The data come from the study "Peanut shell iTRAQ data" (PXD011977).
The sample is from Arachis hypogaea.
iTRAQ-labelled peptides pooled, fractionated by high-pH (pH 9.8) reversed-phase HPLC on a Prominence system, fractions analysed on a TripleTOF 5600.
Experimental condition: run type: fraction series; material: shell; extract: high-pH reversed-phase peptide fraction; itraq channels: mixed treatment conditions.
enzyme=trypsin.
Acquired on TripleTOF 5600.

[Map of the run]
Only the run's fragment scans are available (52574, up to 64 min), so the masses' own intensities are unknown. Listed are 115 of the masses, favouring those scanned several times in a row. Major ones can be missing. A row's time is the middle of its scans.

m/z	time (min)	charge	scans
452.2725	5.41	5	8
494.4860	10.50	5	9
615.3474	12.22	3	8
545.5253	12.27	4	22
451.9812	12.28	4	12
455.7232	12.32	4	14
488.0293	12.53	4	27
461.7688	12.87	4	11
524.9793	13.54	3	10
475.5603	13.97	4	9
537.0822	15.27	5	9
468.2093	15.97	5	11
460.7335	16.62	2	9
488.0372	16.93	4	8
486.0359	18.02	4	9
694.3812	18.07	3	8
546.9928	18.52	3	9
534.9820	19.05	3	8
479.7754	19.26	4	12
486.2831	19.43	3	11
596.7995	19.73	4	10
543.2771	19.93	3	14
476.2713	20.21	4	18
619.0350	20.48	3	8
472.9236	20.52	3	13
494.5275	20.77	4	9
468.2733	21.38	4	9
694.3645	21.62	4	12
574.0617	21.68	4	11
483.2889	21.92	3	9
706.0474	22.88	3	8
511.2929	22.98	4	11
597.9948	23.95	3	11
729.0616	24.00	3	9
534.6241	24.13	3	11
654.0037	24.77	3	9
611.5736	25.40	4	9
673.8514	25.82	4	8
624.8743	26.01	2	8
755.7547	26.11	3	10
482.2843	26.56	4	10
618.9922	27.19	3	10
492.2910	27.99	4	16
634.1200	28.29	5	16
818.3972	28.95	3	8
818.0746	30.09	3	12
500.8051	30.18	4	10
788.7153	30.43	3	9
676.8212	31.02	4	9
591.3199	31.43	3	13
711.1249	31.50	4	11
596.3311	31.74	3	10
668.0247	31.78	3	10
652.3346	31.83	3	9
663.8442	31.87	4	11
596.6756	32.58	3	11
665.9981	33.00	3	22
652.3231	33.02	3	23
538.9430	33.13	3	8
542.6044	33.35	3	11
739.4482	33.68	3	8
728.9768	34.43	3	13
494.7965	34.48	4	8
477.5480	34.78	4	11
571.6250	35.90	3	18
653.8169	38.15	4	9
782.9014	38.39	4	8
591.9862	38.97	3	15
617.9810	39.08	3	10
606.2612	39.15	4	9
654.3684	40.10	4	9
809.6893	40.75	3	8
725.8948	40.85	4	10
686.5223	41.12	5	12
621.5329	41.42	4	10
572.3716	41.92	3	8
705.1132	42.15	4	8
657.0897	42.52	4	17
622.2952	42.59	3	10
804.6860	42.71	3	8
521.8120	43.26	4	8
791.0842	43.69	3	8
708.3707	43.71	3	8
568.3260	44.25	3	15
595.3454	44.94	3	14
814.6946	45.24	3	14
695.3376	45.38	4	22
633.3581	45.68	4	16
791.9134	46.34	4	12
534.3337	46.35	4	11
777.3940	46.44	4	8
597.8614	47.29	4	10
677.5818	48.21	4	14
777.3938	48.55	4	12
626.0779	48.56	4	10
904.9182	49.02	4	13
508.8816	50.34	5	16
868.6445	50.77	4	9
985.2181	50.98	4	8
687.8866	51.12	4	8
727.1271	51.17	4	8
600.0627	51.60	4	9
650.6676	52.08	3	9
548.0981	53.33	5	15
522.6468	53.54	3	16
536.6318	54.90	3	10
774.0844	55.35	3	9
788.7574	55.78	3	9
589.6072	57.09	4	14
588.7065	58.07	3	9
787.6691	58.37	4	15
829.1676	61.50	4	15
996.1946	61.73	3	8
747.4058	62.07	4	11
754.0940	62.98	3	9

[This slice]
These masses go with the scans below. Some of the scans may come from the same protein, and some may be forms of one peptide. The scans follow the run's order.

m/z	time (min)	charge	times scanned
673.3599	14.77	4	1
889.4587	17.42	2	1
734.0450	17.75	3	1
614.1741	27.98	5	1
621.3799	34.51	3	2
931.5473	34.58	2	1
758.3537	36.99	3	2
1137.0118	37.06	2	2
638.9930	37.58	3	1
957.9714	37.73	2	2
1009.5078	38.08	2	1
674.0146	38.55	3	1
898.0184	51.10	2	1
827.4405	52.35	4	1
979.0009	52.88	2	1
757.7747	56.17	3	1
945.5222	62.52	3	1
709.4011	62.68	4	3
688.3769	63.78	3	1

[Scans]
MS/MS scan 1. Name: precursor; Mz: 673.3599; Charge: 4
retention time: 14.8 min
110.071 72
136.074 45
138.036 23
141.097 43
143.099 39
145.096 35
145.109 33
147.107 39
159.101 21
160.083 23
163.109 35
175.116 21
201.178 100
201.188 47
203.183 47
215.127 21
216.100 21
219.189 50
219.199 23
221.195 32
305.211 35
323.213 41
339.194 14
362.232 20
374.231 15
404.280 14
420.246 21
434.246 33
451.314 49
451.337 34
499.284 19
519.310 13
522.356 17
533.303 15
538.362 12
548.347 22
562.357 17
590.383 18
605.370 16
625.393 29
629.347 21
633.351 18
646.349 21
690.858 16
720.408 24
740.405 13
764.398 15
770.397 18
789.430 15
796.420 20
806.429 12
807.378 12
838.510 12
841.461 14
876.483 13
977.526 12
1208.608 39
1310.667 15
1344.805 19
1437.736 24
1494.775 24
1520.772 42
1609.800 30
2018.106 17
Peak identities: 305.21 whole tag, 451.31 y1, 625.39 y3, 690.86 b10^2, 838.51 y5, 1208.61 b8, 1437.74 b11, 1520.77 b12-18, 1609.80 b13
First choice: [iTRAQ8plex]-EIFRGDADTAGTAAATNVSSK[iTRAQ8plex]
Confidence: fairly high, 90%
Protein: Methyl-CpG-binding domain-containing protein (Ahy_A05g022530, A0A445D0U0)

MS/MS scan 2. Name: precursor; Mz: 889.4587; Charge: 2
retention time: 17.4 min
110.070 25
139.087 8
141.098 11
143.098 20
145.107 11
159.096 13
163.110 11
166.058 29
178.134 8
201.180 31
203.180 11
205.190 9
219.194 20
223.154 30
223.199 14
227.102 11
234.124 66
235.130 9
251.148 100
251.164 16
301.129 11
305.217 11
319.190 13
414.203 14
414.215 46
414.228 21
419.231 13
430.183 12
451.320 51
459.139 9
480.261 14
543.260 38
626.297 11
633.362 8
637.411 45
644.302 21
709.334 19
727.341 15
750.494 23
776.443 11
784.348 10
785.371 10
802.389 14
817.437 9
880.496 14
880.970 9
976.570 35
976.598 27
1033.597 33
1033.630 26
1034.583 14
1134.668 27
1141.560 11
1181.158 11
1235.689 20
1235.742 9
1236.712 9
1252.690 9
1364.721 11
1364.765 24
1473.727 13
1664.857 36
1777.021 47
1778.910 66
Peak identities: nothing assigned
First choice: no peptide assigned

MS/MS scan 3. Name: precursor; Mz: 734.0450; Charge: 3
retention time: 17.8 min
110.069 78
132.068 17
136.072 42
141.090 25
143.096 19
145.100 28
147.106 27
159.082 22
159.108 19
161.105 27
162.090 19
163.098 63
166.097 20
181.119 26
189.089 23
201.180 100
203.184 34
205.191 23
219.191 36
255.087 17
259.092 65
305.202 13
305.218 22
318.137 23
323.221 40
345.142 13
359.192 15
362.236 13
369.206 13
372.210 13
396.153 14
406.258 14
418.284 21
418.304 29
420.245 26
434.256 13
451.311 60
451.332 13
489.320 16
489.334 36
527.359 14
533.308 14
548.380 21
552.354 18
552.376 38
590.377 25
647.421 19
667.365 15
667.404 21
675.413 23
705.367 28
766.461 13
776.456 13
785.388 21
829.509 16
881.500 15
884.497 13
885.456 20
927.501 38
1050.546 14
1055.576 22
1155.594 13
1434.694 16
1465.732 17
Peak identities: 110.07 immonium H, 345.14 int DAGT, 418.30 b1, 451.31 y1, 489.33 b2, 552.38 y2, 647.42 a3, 667.40 y3, 675.41 b3, 766.46 y4, 881.50 y5, 927.50 b5, 1055.58 b7, 1434.69 b10
First choice: [iTRAQ8plex]-LAWHDAGTYDVN[Deamidated]TK[iTRAQ8plex]
Confidence: high, 99%
Protein: L-ascorbate peroxidase (Ahy_A03g016422, A0A445A8F3)

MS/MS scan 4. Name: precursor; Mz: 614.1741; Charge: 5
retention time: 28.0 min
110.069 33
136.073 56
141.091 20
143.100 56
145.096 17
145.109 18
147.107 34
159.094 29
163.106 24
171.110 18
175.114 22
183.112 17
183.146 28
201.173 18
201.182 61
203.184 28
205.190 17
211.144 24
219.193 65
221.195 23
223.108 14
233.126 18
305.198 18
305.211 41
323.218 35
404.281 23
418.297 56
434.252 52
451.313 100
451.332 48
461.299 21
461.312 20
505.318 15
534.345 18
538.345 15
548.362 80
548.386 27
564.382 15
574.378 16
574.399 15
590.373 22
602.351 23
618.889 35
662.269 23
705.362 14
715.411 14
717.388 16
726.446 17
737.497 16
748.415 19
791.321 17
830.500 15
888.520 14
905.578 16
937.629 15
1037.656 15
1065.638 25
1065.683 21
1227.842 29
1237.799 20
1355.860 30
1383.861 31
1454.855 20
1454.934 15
Peak identities: 305.21 whole tag, 451.31 y1, 538.35 y9^3, 548.36 y2, 590.37 b5^2, 618.89 b6^2, 905.58 y5, 937.63 b3, 1065.64 y14^2, 1383.86 b7, 1454.86 b8
First choice: [iTRAQ8plex]-K[iTRAQ8plex]LSELGFATSSK[iTRAQ8plex]PIFPK[iTRAQ8plex]
Confidence: high, 99%
Protein: L-ascorbate peroxidase (Ahy_A03g016422, A0A445A8F3)

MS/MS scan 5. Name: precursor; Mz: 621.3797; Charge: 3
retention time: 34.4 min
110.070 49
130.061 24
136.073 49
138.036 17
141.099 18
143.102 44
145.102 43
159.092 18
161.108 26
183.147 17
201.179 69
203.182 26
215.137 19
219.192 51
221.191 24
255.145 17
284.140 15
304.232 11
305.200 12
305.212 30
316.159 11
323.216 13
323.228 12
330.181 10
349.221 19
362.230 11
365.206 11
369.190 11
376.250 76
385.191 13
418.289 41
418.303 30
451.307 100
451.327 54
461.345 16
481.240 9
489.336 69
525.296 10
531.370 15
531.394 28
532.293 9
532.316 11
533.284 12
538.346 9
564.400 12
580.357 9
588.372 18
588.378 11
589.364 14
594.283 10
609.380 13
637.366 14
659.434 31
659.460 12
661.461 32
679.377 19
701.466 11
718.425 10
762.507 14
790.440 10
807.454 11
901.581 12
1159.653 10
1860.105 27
Peak identities: 159.09 immonium W, 305.21 whole tag, 376.25 b1, 451.33 y1, 461.35 a2, 489.34 b2, 564.40 y2, 661.46 y3, 762.51 y4
First choice: [iTRAQ8plex]-AIPWTNITPLK[iTRAQ8plex]
Confidence: high, 99%
Protein: AMP-dependent synthetase/ligase domain-containing protein (Ahy_A10g047958, A0A445B3V9)

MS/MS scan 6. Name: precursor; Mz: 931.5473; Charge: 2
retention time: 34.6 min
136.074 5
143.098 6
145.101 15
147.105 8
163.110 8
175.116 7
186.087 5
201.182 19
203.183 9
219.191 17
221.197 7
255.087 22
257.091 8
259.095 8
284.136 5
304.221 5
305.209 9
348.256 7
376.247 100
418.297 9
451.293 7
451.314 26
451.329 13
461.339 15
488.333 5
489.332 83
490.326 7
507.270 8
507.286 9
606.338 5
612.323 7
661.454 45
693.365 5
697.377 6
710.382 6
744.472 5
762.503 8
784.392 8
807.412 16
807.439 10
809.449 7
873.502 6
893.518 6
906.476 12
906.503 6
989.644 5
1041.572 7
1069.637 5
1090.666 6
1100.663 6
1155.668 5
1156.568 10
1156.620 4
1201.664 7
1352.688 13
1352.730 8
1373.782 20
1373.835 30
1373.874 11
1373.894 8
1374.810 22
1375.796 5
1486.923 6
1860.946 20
Same neutral mass as scan 5, in a different charge state and at about the same time. Recurring here: that scan's b1, b2, y3 and y4.
Peak identities: 284.14 int PW, 305.21 whole tag, 348.26 a1, 376.25 b1, 451.31 y1, 461.34 a2, 489.33 b2, 661.45 y3, 762.50 y4, 873.50 b5, 989.64 y6, 1090.67 y7, 1201.66 b8, 1373.84 y9, 1486.92 y10
First choice: [iTRAQ8plex]-AIPWTNITPLK[iTRAQ8plex]
Confidence: high, 99%
Protein: AMP-dependent synthetase/ligase domain-containing protein (Ahy_A10g047958, A0A445B3V9)

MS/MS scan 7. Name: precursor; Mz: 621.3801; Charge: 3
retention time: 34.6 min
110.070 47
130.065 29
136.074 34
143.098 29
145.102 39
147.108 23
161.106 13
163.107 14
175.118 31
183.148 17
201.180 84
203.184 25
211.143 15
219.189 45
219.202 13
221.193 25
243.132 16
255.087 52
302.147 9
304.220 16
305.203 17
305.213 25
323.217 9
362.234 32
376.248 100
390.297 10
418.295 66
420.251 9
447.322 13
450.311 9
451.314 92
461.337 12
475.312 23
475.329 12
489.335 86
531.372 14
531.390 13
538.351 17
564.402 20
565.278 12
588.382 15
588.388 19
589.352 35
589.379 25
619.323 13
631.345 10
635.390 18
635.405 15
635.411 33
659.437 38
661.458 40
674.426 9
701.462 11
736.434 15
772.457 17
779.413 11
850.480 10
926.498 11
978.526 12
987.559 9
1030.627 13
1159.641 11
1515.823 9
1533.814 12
Same precursor as scan 5 and at about the same time. Recurring here: that scan's b1, b2, y2 and y3.
Peak identities: 305.21 whole tag, 376.25 b1, 451.31 y1, 461.34 a2, 489.34 b2, 564.40 y2, 661.46 y3, 772.46 b4, 987.56 b6
First choice: [iTRAQ8plex]-AIPWTNITPLK[iTRAQ8plex]
Confidence: high, 99%
Protein: AMP-dependent synthetase/ligase domain-containing protein (Ahy_A10g047958, A0A445B3V9)

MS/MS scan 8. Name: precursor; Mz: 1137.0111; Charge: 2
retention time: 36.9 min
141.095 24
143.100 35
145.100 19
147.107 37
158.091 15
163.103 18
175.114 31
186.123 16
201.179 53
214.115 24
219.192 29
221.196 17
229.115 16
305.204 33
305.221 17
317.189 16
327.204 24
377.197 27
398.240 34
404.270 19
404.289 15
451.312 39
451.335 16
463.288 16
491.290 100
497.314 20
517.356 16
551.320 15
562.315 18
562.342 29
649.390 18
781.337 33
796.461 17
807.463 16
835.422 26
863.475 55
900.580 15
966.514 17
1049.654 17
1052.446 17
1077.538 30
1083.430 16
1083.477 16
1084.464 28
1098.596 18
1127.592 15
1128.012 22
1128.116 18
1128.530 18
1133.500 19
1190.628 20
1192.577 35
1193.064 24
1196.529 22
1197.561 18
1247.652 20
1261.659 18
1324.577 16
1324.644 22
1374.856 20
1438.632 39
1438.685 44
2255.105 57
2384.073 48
Peak identities: 158.09 y1-17, 377.20 y3, 463.29 a1, 491.29 b1, 781.34 y7, 1077.54 b6, 1083.48 y10, 1128.53 p-17^2, 1190.63 b7, 1196.53 y11, 1247.65 b8, 1324.58 y12, 1438.63 y13
First choice: [iTRAQ8plex]-WASWNQLGNMSSTEAMR
Confidence: high, 99%
Protein: ACB domain-containing protein (Ahy_A09g044692, A0A445BKI9)

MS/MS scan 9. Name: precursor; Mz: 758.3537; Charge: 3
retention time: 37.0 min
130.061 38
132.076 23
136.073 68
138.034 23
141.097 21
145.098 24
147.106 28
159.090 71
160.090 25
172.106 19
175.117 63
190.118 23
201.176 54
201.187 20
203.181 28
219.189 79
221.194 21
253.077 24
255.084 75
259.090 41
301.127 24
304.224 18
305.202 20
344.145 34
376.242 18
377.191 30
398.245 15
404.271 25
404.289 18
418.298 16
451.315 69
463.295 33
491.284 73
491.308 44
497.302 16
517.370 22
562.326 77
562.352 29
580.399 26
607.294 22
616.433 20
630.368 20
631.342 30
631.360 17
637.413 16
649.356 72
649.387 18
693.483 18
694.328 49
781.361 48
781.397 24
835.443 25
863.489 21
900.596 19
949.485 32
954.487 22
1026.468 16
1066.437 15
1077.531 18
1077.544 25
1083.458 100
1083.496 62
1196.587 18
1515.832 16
Same neutral mass as scan 8, in a different charge state and at about the same time. Recurring here: scan 8's b1, b6, y3 and y10.
Peak identities: 159.09 immonium W, 175.12 y1, 377.19 y3, 463.30 a1, 491.28 b1, 562.33 b2, 607.29 y5, 631.34 b3-18, 649.36 b3, 694.33 y6, 781.36 y7, 835.44 b4, 949.49 b5, 1066.44 y10-17, 1077.54 b6, 1083.46 y10
First choice: [iTRAQ8plex]-WASWNQLGNMSSTEAMR
Confidence: high, 99%
Protein: ACB domain-containing protein (Ahy_A09g044692, A0A445BKI9)

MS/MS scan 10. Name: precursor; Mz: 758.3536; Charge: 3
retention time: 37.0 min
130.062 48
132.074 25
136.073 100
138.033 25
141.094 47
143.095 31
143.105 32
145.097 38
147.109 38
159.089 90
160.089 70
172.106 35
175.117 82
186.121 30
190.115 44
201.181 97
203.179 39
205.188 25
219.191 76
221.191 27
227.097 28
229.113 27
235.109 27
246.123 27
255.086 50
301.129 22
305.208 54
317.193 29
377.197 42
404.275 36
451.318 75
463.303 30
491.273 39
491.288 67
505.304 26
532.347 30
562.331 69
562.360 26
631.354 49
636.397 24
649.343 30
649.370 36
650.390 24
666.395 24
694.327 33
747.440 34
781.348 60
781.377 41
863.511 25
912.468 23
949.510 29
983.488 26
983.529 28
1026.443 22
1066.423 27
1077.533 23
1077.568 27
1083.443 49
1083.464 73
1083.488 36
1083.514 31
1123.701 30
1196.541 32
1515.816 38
The same precursor as scan 9 and at about the same time. Recurring here: scan 9's b2, b3, b6, y1, y3, y6, y7 and y10.
Peak identities: 159.09 immonium W, 175.12 y1, 377.20 y3, 463.30 a1, 491.29 b1, 562.33 b2, 631.35 b3-18, 649.37 b3, 694.33 y6, 781.35 y7, 1026.44 y9, 1066.42 y10-17, 1077.53 b6, 1083.46 y10, 1196.54 y11
First choice: [iTRAQ8plex]-WASWNQLGNMSSTEAMR
Confidence: high, 99%
Protein: ACB domain-containing protein (Ahy_A09g044692, A0A445BKI9)

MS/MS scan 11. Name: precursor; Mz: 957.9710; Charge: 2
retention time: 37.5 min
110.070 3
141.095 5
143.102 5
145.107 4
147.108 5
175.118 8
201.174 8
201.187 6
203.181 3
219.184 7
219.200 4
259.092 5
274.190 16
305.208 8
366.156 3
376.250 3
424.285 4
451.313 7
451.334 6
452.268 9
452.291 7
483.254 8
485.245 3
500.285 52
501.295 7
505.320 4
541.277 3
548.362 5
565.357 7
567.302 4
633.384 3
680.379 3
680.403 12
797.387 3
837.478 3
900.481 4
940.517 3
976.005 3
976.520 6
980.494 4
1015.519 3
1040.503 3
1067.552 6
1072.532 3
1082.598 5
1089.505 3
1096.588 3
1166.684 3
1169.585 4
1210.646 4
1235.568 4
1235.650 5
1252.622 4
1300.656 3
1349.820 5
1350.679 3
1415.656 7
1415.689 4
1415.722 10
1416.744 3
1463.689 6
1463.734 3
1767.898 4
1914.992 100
Peak identities: 175.12 y1, 274.19 y2, 424.29 a1, 483.25 y4-17, 500.29 y4, 565.36 b2, 680.40 b3, 797.39 y7-18, 900.48 b5, 1015.52 y9, 1072.53 y10, 1082.60 b7-18, 1235.57 y11, 1300.66 b9, 1415.69 b10, 1463.69 y13
First choice: [iTRAQ8plex]-FLDYGLSEADPEVR
Confidence: high, 99%
Protein: Serine hydroxymethyltransferase (Ahy_B04g072808, A0A444ZP19)

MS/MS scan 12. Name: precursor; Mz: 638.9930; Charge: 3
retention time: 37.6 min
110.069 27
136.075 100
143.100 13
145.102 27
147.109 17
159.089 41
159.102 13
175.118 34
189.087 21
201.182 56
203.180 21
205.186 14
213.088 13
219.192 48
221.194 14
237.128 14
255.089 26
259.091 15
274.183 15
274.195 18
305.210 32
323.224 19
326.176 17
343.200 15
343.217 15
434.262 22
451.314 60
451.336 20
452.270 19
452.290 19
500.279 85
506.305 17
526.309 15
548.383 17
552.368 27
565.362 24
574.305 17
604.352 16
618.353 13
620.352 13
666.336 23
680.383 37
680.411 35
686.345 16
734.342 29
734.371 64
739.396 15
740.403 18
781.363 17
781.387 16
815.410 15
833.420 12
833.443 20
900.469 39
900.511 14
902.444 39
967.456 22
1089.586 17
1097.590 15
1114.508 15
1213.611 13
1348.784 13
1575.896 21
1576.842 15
The same neutral mass as scan 11, at another charge and at about the same time. Shared peaks include that scan's b2, b5, y1, y2 and y4.
Peak identities: 136.08 immonium Y, 175.12 y1, 274.18 y2, 305.21 whole tag, 452.27 b1, 500.28 y4, 565.36 b2, 680.38 b3, 686.35 y6, 900.47 b5
First choice: [iTRAQ8plex]-FLDYGLSEADPEVR
Confidence: high, 99%
Protein: Serine hydroxymethyltransferase (Ahy_B04g072808, A0A444ZP19)

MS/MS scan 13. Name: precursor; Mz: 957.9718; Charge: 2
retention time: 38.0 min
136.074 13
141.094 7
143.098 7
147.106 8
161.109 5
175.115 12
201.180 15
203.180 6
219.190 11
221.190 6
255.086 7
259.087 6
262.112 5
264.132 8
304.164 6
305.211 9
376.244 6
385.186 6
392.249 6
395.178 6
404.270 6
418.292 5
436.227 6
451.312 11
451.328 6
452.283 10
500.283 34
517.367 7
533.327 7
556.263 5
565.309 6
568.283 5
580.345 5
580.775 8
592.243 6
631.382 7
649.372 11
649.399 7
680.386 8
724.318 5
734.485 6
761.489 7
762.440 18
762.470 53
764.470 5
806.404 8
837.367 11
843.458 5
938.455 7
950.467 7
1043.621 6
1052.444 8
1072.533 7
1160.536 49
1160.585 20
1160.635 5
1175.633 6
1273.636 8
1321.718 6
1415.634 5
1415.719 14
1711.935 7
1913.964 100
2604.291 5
The same precursor as scan 11 and at about the same time. Shared peaks include scan 11's b3, b10, y1, y4 and y10.
Peak identities: 136.07 immonium Y, 175.12 y1, 305.21 whole tag, 452.28 b1, 500.28 y4, 680.39 b3, 843.46 b4, 1072.53 y10, 1415.72 b10
First choice: [iTRAQ8plex]-FLDYGLSEADPEVR
Confidence: fairly high, 90%
Protein: Serine hydroxymethyltransferase (Ahy_B04g072808, A0A444ZP19)

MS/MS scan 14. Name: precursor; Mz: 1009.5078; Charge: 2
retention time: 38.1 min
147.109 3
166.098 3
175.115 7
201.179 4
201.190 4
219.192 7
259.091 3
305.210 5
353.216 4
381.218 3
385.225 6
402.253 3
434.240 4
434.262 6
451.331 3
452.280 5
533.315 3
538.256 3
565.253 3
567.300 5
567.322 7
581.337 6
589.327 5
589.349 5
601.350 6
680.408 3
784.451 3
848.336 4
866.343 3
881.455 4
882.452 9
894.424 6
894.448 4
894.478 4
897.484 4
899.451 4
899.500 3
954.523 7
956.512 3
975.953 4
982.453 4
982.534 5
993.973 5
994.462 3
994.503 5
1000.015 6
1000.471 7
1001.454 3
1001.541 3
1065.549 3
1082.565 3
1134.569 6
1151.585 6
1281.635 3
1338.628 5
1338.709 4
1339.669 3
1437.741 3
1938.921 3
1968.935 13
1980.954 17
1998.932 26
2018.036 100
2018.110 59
Peak identities: 434.26 b1, 589.33 y5, 1134.57 y10, 1281.64 y11, 1338.63 y12, 1437.74 y13, 2018.04 p
First choice: [iTRAQ8plex]-EFVGFSTELDESVVR
Confidence: fairly high, 90%
Protein: FAD-dependent oxidoreductase domain-containing protein 1 (Ahy_A07g035284, A0A445CDS4)

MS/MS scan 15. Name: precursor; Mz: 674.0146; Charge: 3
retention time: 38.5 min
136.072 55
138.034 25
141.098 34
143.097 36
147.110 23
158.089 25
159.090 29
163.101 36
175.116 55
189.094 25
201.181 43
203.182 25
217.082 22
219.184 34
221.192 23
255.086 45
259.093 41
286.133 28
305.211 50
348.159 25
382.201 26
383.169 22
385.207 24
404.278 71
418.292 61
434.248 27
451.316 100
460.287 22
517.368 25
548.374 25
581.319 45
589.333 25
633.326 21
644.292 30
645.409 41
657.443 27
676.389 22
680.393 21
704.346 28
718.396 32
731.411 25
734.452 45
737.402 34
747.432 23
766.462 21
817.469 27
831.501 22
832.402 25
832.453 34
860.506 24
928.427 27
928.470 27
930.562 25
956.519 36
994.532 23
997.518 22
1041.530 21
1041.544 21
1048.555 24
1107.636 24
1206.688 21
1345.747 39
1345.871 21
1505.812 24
Peak identities: 158.09 y1-17, 175.12 y1, 305.21 whole tag, 434.25 b1, 460.29 y4, 581.32 b2, 589.33 y5, 680.39 b3, 704.35 y6, 737.40 b4, 928.47 y8-18
First choice: [iTRAQ8plex]-EFVGFSTELDESVVR picked at isotope +2
Confidence: fairly high, 90%
Protein: FAD-dependent oxidoreductase domain-containing protein 1 (Ahy_A07g035284, A0A445CDS4)

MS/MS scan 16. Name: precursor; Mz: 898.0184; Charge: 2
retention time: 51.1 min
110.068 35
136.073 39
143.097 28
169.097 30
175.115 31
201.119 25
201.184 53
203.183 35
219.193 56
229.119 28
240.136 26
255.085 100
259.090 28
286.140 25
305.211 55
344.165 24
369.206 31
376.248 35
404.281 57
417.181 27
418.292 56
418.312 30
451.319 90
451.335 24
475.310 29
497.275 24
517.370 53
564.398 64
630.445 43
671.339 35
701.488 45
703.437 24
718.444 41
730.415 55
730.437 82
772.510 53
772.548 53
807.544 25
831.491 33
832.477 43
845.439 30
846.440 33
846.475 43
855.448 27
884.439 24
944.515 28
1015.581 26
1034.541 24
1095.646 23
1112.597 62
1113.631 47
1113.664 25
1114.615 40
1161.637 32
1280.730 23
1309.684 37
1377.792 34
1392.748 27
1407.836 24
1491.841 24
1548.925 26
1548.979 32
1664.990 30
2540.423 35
Peak identities: 229.12 y2-18, 240.14 int AAP, 305.21 whole tag, 418.29 b1, 497.28 y4, 517.37 b2, 630.45 b3, 671.34 y6, 701.49 b4, 718.44 b12^2, 772.51 b5, 832.48 b14^2, 855.45 y8, 1377.79 y14, 1548.93 b13
First choice: [iTRAQ8plex]-LVLAAPAAISSHLDL
Confidence: high, 99%
Protein: Glycosyltransferase (Ahy_A03g011357, A0A445DQH5)

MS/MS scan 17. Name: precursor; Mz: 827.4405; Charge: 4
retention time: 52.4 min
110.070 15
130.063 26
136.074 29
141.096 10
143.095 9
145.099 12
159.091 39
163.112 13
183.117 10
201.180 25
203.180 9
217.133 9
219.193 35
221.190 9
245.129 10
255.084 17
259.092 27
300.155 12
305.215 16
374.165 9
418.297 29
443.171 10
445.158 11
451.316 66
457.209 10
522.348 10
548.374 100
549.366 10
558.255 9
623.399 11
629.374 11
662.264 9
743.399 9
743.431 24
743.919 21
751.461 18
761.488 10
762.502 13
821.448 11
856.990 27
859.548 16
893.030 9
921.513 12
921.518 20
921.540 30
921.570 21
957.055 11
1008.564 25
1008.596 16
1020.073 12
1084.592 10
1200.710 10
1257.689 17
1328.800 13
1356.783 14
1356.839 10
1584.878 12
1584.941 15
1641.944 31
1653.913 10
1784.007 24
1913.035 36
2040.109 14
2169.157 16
Peak identities: 110.07 immonium H, 159.09 immonium W, 217.13 int PF-28, 245.13 int PF, 305.22 whole tag, 418.30 b1, 451.32 y1, 548.37 y2, 629.37 b9^2, 743.43 b11^2, 856.99 b14^2, 859.55 b5, 921.54 y5, 1008.56 y6, 1084.59 b18-18^2, 1200.71 b8, 1328.80 a10, 1356.78 b10, 1584.88 b12, 1641.94 b13, 1653.91 p^2, 1784.01 b15, 1913.04 b16, 2169.16 b18-17
First choice: [iTRAQ8plex]-LITQVHGFGVEVGAAEWSISPFEPK[iTRAQ8plex]
Confidence: high, 99%
Protein: Glycosyltransferase (Ahy_A03g011357, A0A445DQH5)

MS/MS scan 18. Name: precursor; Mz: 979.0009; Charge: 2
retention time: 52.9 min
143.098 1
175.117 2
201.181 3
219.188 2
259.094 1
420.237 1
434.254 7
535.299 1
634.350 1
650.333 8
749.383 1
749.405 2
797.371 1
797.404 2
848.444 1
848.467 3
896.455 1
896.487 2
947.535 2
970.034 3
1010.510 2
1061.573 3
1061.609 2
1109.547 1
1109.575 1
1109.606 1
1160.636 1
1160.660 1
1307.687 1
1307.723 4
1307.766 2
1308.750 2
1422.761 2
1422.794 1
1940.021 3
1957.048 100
Peak identities: 175.12 y1, 434.25 b1, 535.30 b2, 650.33 b3, 797.40 b4, 848.47 y7, 896.46 b5, 947.54 y8, 970.03 p-18^2, 1010.51 b6, 1061.57 y9, 1109.58 b7, 1160.64 y10, 1307.72 y11, 1422.76 y12
First choice: [iTRAQ8plex]-ETDFVNVTIQSLMR
Confidence: high, 99%
Protein: U4/U6.U5 tri-snRNP-associated protein (Ahy_A06g030611, A0A445CWU3)

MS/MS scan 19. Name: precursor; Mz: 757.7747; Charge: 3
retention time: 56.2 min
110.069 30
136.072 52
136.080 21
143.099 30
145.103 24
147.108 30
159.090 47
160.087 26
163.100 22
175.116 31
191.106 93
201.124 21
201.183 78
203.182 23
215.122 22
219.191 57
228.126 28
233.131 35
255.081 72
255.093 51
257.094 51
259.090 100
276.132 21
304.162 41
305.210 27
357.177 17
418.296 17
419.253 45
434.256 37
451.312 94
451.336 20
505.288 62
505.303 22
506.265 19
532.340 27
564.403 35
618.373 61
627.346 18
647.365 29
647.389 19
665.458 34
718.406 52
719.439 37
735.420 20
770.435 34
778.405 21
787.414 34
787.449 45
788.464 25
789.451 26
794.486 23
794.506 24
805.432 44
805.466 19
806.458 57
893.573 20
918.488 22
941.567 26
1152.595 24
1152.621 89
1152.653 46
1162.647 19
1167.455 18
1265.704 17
Peak identities: 434.26 b1, 451.31 y1, 505.29 b2, 564.40 y2, 618.37 b3, 665.46 y3, 794.49 y4, 806.46 b5, 893.57 y5, 1152.62 b8, 1265.70 b9
First choice: [iTRAQ8plex]-EAITSFQALLVETIK[iTRAQ8plex]
Confidence: high, 99%
Protein: Pre-mRNA-processing protein 40C (Ahy_A02g007000, A0A445EBD0)

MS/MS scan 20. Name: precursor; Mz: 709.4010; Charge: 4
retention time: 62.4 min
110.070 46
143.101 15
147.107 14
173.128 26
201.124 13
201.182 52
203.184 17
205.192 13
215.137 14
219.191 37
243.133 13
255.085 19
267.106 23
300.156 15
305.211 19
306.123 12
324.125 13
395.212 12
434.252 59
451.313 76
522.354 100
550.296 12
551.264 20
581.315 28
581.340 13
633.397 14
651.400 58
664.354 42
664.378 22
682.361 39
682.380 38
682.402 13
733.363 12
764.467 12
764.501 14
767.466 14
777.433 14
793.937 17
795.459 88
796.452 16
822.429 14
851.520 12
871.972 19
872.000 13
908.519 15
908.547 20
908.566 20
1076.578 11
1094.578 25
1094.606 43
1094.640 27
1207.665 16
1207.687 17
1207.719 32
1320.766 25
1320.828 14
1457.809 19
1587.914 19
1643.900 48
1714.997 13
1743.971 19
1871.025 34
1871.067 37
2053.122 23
Peak identities: 110.07 immonium H, 173.13 int IS-28, 201.12 int IS, 215.14 int TL, 243.13 int LE, 267.11 int HE, 300.16 int IAD, 305.21 whole tag, 434.25 b1, 451.31 y1, 522.35 y2, 581.32 b2, 633.40 y3-18, 651.40 y3, 664.35 b3-18, 682.38 b3, 764.47 y4, 777.43 b4-18, 793.94 b11^2, 795.46 b4, 851.52 y5, 871.97 b13^2, 908.55 b5, 1076.58 b7-18, 1094.61 b7, 1207.69 b8, 1320.77 b9, 1457.81 b10, 1643.90 b12, 1871.03 b14, 2053.12 b16-18
First choice: [iTRAQ8plex]-EFTLIADLIHEGVQISLEAK[iTRAQ8plex]
Confidence: high, 99%
Protein: Serine hydroxymethyltransferase (Ahy_B04g072808, A0A444ZP19)

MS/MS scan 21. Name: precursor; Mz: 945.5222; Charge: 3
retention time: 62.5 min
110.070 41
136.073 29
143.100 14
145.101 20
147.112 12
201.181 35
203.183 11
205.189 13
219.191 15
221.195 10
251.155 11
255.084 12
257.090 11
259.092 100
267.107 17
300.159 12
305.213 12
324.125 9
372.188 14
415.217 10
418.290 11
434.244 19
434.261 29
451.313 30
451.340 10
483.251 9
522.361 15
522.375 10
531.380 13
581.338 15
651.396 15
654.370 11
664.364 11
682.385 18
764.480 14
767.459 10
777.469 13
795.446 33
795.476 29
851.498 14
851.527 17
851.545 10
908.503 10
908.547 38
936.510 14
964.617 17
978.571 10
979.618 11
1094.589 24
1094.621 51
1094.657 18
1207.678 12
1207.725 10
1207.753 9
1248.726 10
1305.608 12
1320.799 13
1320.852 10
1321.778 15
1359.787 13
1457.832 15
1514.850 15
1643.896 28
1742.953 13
The same neutral mass as scan 20, at another charge and at about the same time. Recurring here: scan 20's b8, b10, b12, y1, y2, y3, y4 and y5.
Peak identities: 110.07 immonium H, 305.21 whole tag, 434.26 b1, 451.31 y1, 522.36 y2, 651.40 y3, 654.37 a3, 664.36 b3-18, 764.48 y4, 767.46 a4, 795.45 b4, 851.53 y5, 908.55 b5, 964.62 y6, 1094.59 b7, 1207.68 b8, 1248.73 y9, 1359.79 y10-18, 1457.83 b10, 1514.85 y11, 1643.90 b12, 1742.95 b13
First choice: [iTRAQ8plex]-EFTLIADLIHEGVQISLEAK[iTRAQ8plex]
Confidence: high, 99%
Protein: Serine hydroxymethyltransferase (Ahy_B04g072808, A0A444ZP19)

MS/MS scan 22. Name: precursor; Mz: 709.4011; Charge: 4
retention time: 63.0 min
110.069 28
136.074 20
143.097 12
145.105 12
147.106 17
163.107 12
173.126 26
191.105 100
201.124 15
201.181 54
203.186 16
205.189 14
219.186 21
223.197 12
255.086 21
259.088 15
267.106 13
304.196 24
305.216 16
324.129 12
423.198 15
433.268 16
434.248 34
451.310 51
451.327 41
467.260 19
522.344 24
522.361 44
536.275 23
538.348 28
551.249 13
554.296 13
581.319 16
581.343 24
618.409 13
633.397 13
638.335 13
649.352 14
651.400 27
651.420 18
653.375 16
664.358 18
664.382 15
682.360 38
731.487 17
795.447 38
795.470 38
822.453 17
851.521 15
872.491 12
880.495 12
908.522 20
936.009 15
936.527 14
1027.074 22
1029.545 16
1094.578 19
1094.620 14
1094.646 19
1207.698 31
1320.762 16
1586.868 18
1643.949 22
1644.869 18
The same precursor as scan 20. Recurring here: that scan's b4, b7, b8, b9, y1, y2, y3 and y5.
Peak identities: 110.07 immonium H, 324.13 int HEG, 423.20 int HEGV, 434.25 b1, 451.31 y1, 522.36 y2, 581.32 b2, 633.40 y3-18, 651.40 y3, 664.36 b3-18, 682.36 b3, 795.45 b4, 822.45 b12^2, 851.52 y5, 908.52 b5, 936.01 b14^2, 1027.07 b16-18^2, 1094.62 b7, 1207.70 b8, 1320.76 b9, 1586.87 b11
First choice: [iTRAQ8plex]-EFTLIADLIHEGVQISLEAK[iTRAQ8plex]
Confidence: high, 99%
Protein: Serine hydroxymethyltransferase (Ahy_B04g072808, A0A444ZP19)

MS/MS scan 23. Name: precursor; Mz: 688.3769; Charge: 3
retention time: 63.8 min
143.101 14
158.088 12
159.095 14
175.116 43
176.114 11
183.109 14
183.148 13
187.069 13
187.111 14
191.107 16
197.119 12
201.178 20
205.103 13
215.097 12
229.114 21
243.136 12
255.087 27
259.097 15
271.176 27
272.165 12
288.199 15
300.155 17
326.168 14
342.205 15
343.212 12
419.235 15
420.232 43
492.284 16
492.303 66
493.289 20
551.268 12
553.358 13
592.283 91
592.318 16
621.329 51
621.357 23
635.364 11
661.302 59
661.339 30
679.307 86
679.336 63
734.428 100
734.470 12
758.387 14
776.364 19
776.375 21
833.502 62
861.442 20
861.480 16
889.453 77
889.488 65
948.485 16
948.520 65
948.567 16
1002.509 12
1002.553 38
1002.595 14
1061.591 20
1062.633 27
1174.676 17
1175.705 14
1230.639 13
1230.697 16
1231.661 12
Peak identities: 175.12 y1, 271.18 y2-17, 288.20 y2, 300.16 int LEG, 492.28 y4, 621.33 y5, 661.30 b4-17, 734.43 y6, 833.50 y7, 948.52 y8, 1061.59 y9, 1174.68 y10
First choice: [iTRAQ8plex]-NGDSPLLLDVLEGFLR picked at isotope +1
Confidence: medium, 80%
Not ruled out: none of these (very low, 20%)

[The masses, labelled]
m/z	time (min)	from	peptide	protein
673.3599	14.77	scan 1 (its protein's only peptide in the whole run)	[iTRAQ8plex]-EIFRGDADTAGTAAATNVSSK[iTRAQ8plex]	Methyl-CpG-binding domain-containing protein (A0A445D0U0) (rests on one peptide)
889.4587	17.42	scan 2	no label	-
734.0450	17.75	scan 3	[iTRAQ8plex]-LAWHDAGTYDVN[Deamidated]TK[iTRAQ8plex]	L-ascorbate peroxidase (A0A445A8F3)
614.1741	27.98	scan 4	[iTRAQ8plex]-K[iTRAQ8plex]LSELGFATSSK[iTRAQ8plex]PIFPK[iTRAQ8plex]	L-ascorbate peroxidase (A0A445A8F3)
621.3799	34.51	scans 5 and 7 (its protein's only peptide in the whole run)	[iTRAQ8plex]-AIPWTNITPLK[iTRAQ8plex]	AMP-dependent synthetase/ligase domain-containing protein (A0A445B3V9) (rests on one peptide)
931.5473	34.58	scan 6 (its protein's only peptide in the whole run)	[iTRAQ8plex]-AIPWTNITPLK[iTRAQ8plex]	AMP-dependent synthetase/ligase domain-containing protein (A0A445B3V9) (rests on one peptide)
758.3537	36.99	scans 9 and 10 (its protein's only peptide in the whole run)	[iTRAQ8plex]-WASWNQLGNMSSTEAMR	ACB domain-containing protein (A0A445BKI9) (rests on one peptide)
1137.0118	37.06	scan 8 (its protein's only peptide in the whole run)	[iTRAQ8plex]-WASWNQLGNMSSTEAMR	ACB domain-containing protein (A0A445BKI9) (rests on one peptide)
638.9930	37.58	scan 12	[iTRAQ8plex]-FLDYGLSEADPEVR	Serine hydroxymethyltransferase (A0A444ZP19)
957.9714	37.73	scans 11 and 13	[iTRAQ8plex]-FLDYGLSEADPEVR	Serine hydroxymethyltransferase (A0A444ZP19)
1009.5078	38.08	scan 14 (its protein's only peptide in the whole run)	[iTRAQ8plex]-EFVGFSTELDESVVR	FAD-dependent oxidoreductase domain-containing protein 1 (A0A445CDS4) (rests on one peptide)
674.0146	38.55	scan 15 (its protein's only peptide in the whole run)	[iTRAQ8plex]-EFVGFSTELDESVVR picked at isotope +2	FAD-dependent oxidoreductase domain-containing protein 1 (A0A445CDS4) (rests on one peptide)
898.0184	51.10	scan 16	[iTRAQ8plex]-LVLAAPAAISSHLDL	Glycosyltransferase (A0A445DQH5)
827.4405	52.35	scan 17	[iTRAQ8plex]-LITQVHGFGVEVGAAEWSISPFEPK[iTRAQ8plex]	Glycosyltransferase (A0A445DQH5)
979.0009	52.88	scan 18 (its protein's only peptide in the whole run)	[iTRAQ8plex]-ETDFVNVTIQSLMR	U4/U6.U5 tri-snRNP-associated protein (A0A445CWU3) (rests on one peptide)
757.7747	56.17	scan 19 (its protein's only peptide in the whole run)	[iTRAQ8plex]-EAITSFQALLVETIK[iTRAQ8plex]	Pre-mRNA-processing protein 40C (A0A445EBD0) (rests on one peptide)
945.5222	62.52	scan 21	[iTRAQ8plex]-EFTLIADLIHEGVQISLEAK[iTRAQ8plex]	Serine hydroxymethyltransferase (A0A444ZP19)
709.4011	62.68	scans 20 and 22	[iTRAQ8plex]-EFTLIADLIHEGVQISLEAK[iTRAQ8plex]	Serine hydroxymethyltransferase (A0A444ZP19)
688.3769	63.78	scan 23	[iTRAQ8plex]-NGDSPLLLDVLEGFLR picked at isotope +1 (uncertain)	-

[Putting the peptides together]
- Scans 3 and 4: 2 peptides of L-ascorbate peroxidase (Ahy_A03g016422, A0A445A8F3). These scans cover residues 38-51 and 239-255 of its 287 residues.
- Scans 11, 12, 13, 20, 21 and 22: 2 peptides of Serine hydroxymethyltransferase (Ahy_B04g072808, A0A444ZP19). These scans cover residues 78-91 and 465-484 of its 529 residues.
- Scans 16 and 17: 2 peptides of Glycosyltransferase (Ahy_A03g011357, A0A445DQH5). These scans cover residues 411-435 and 496-510 of its 510 residues.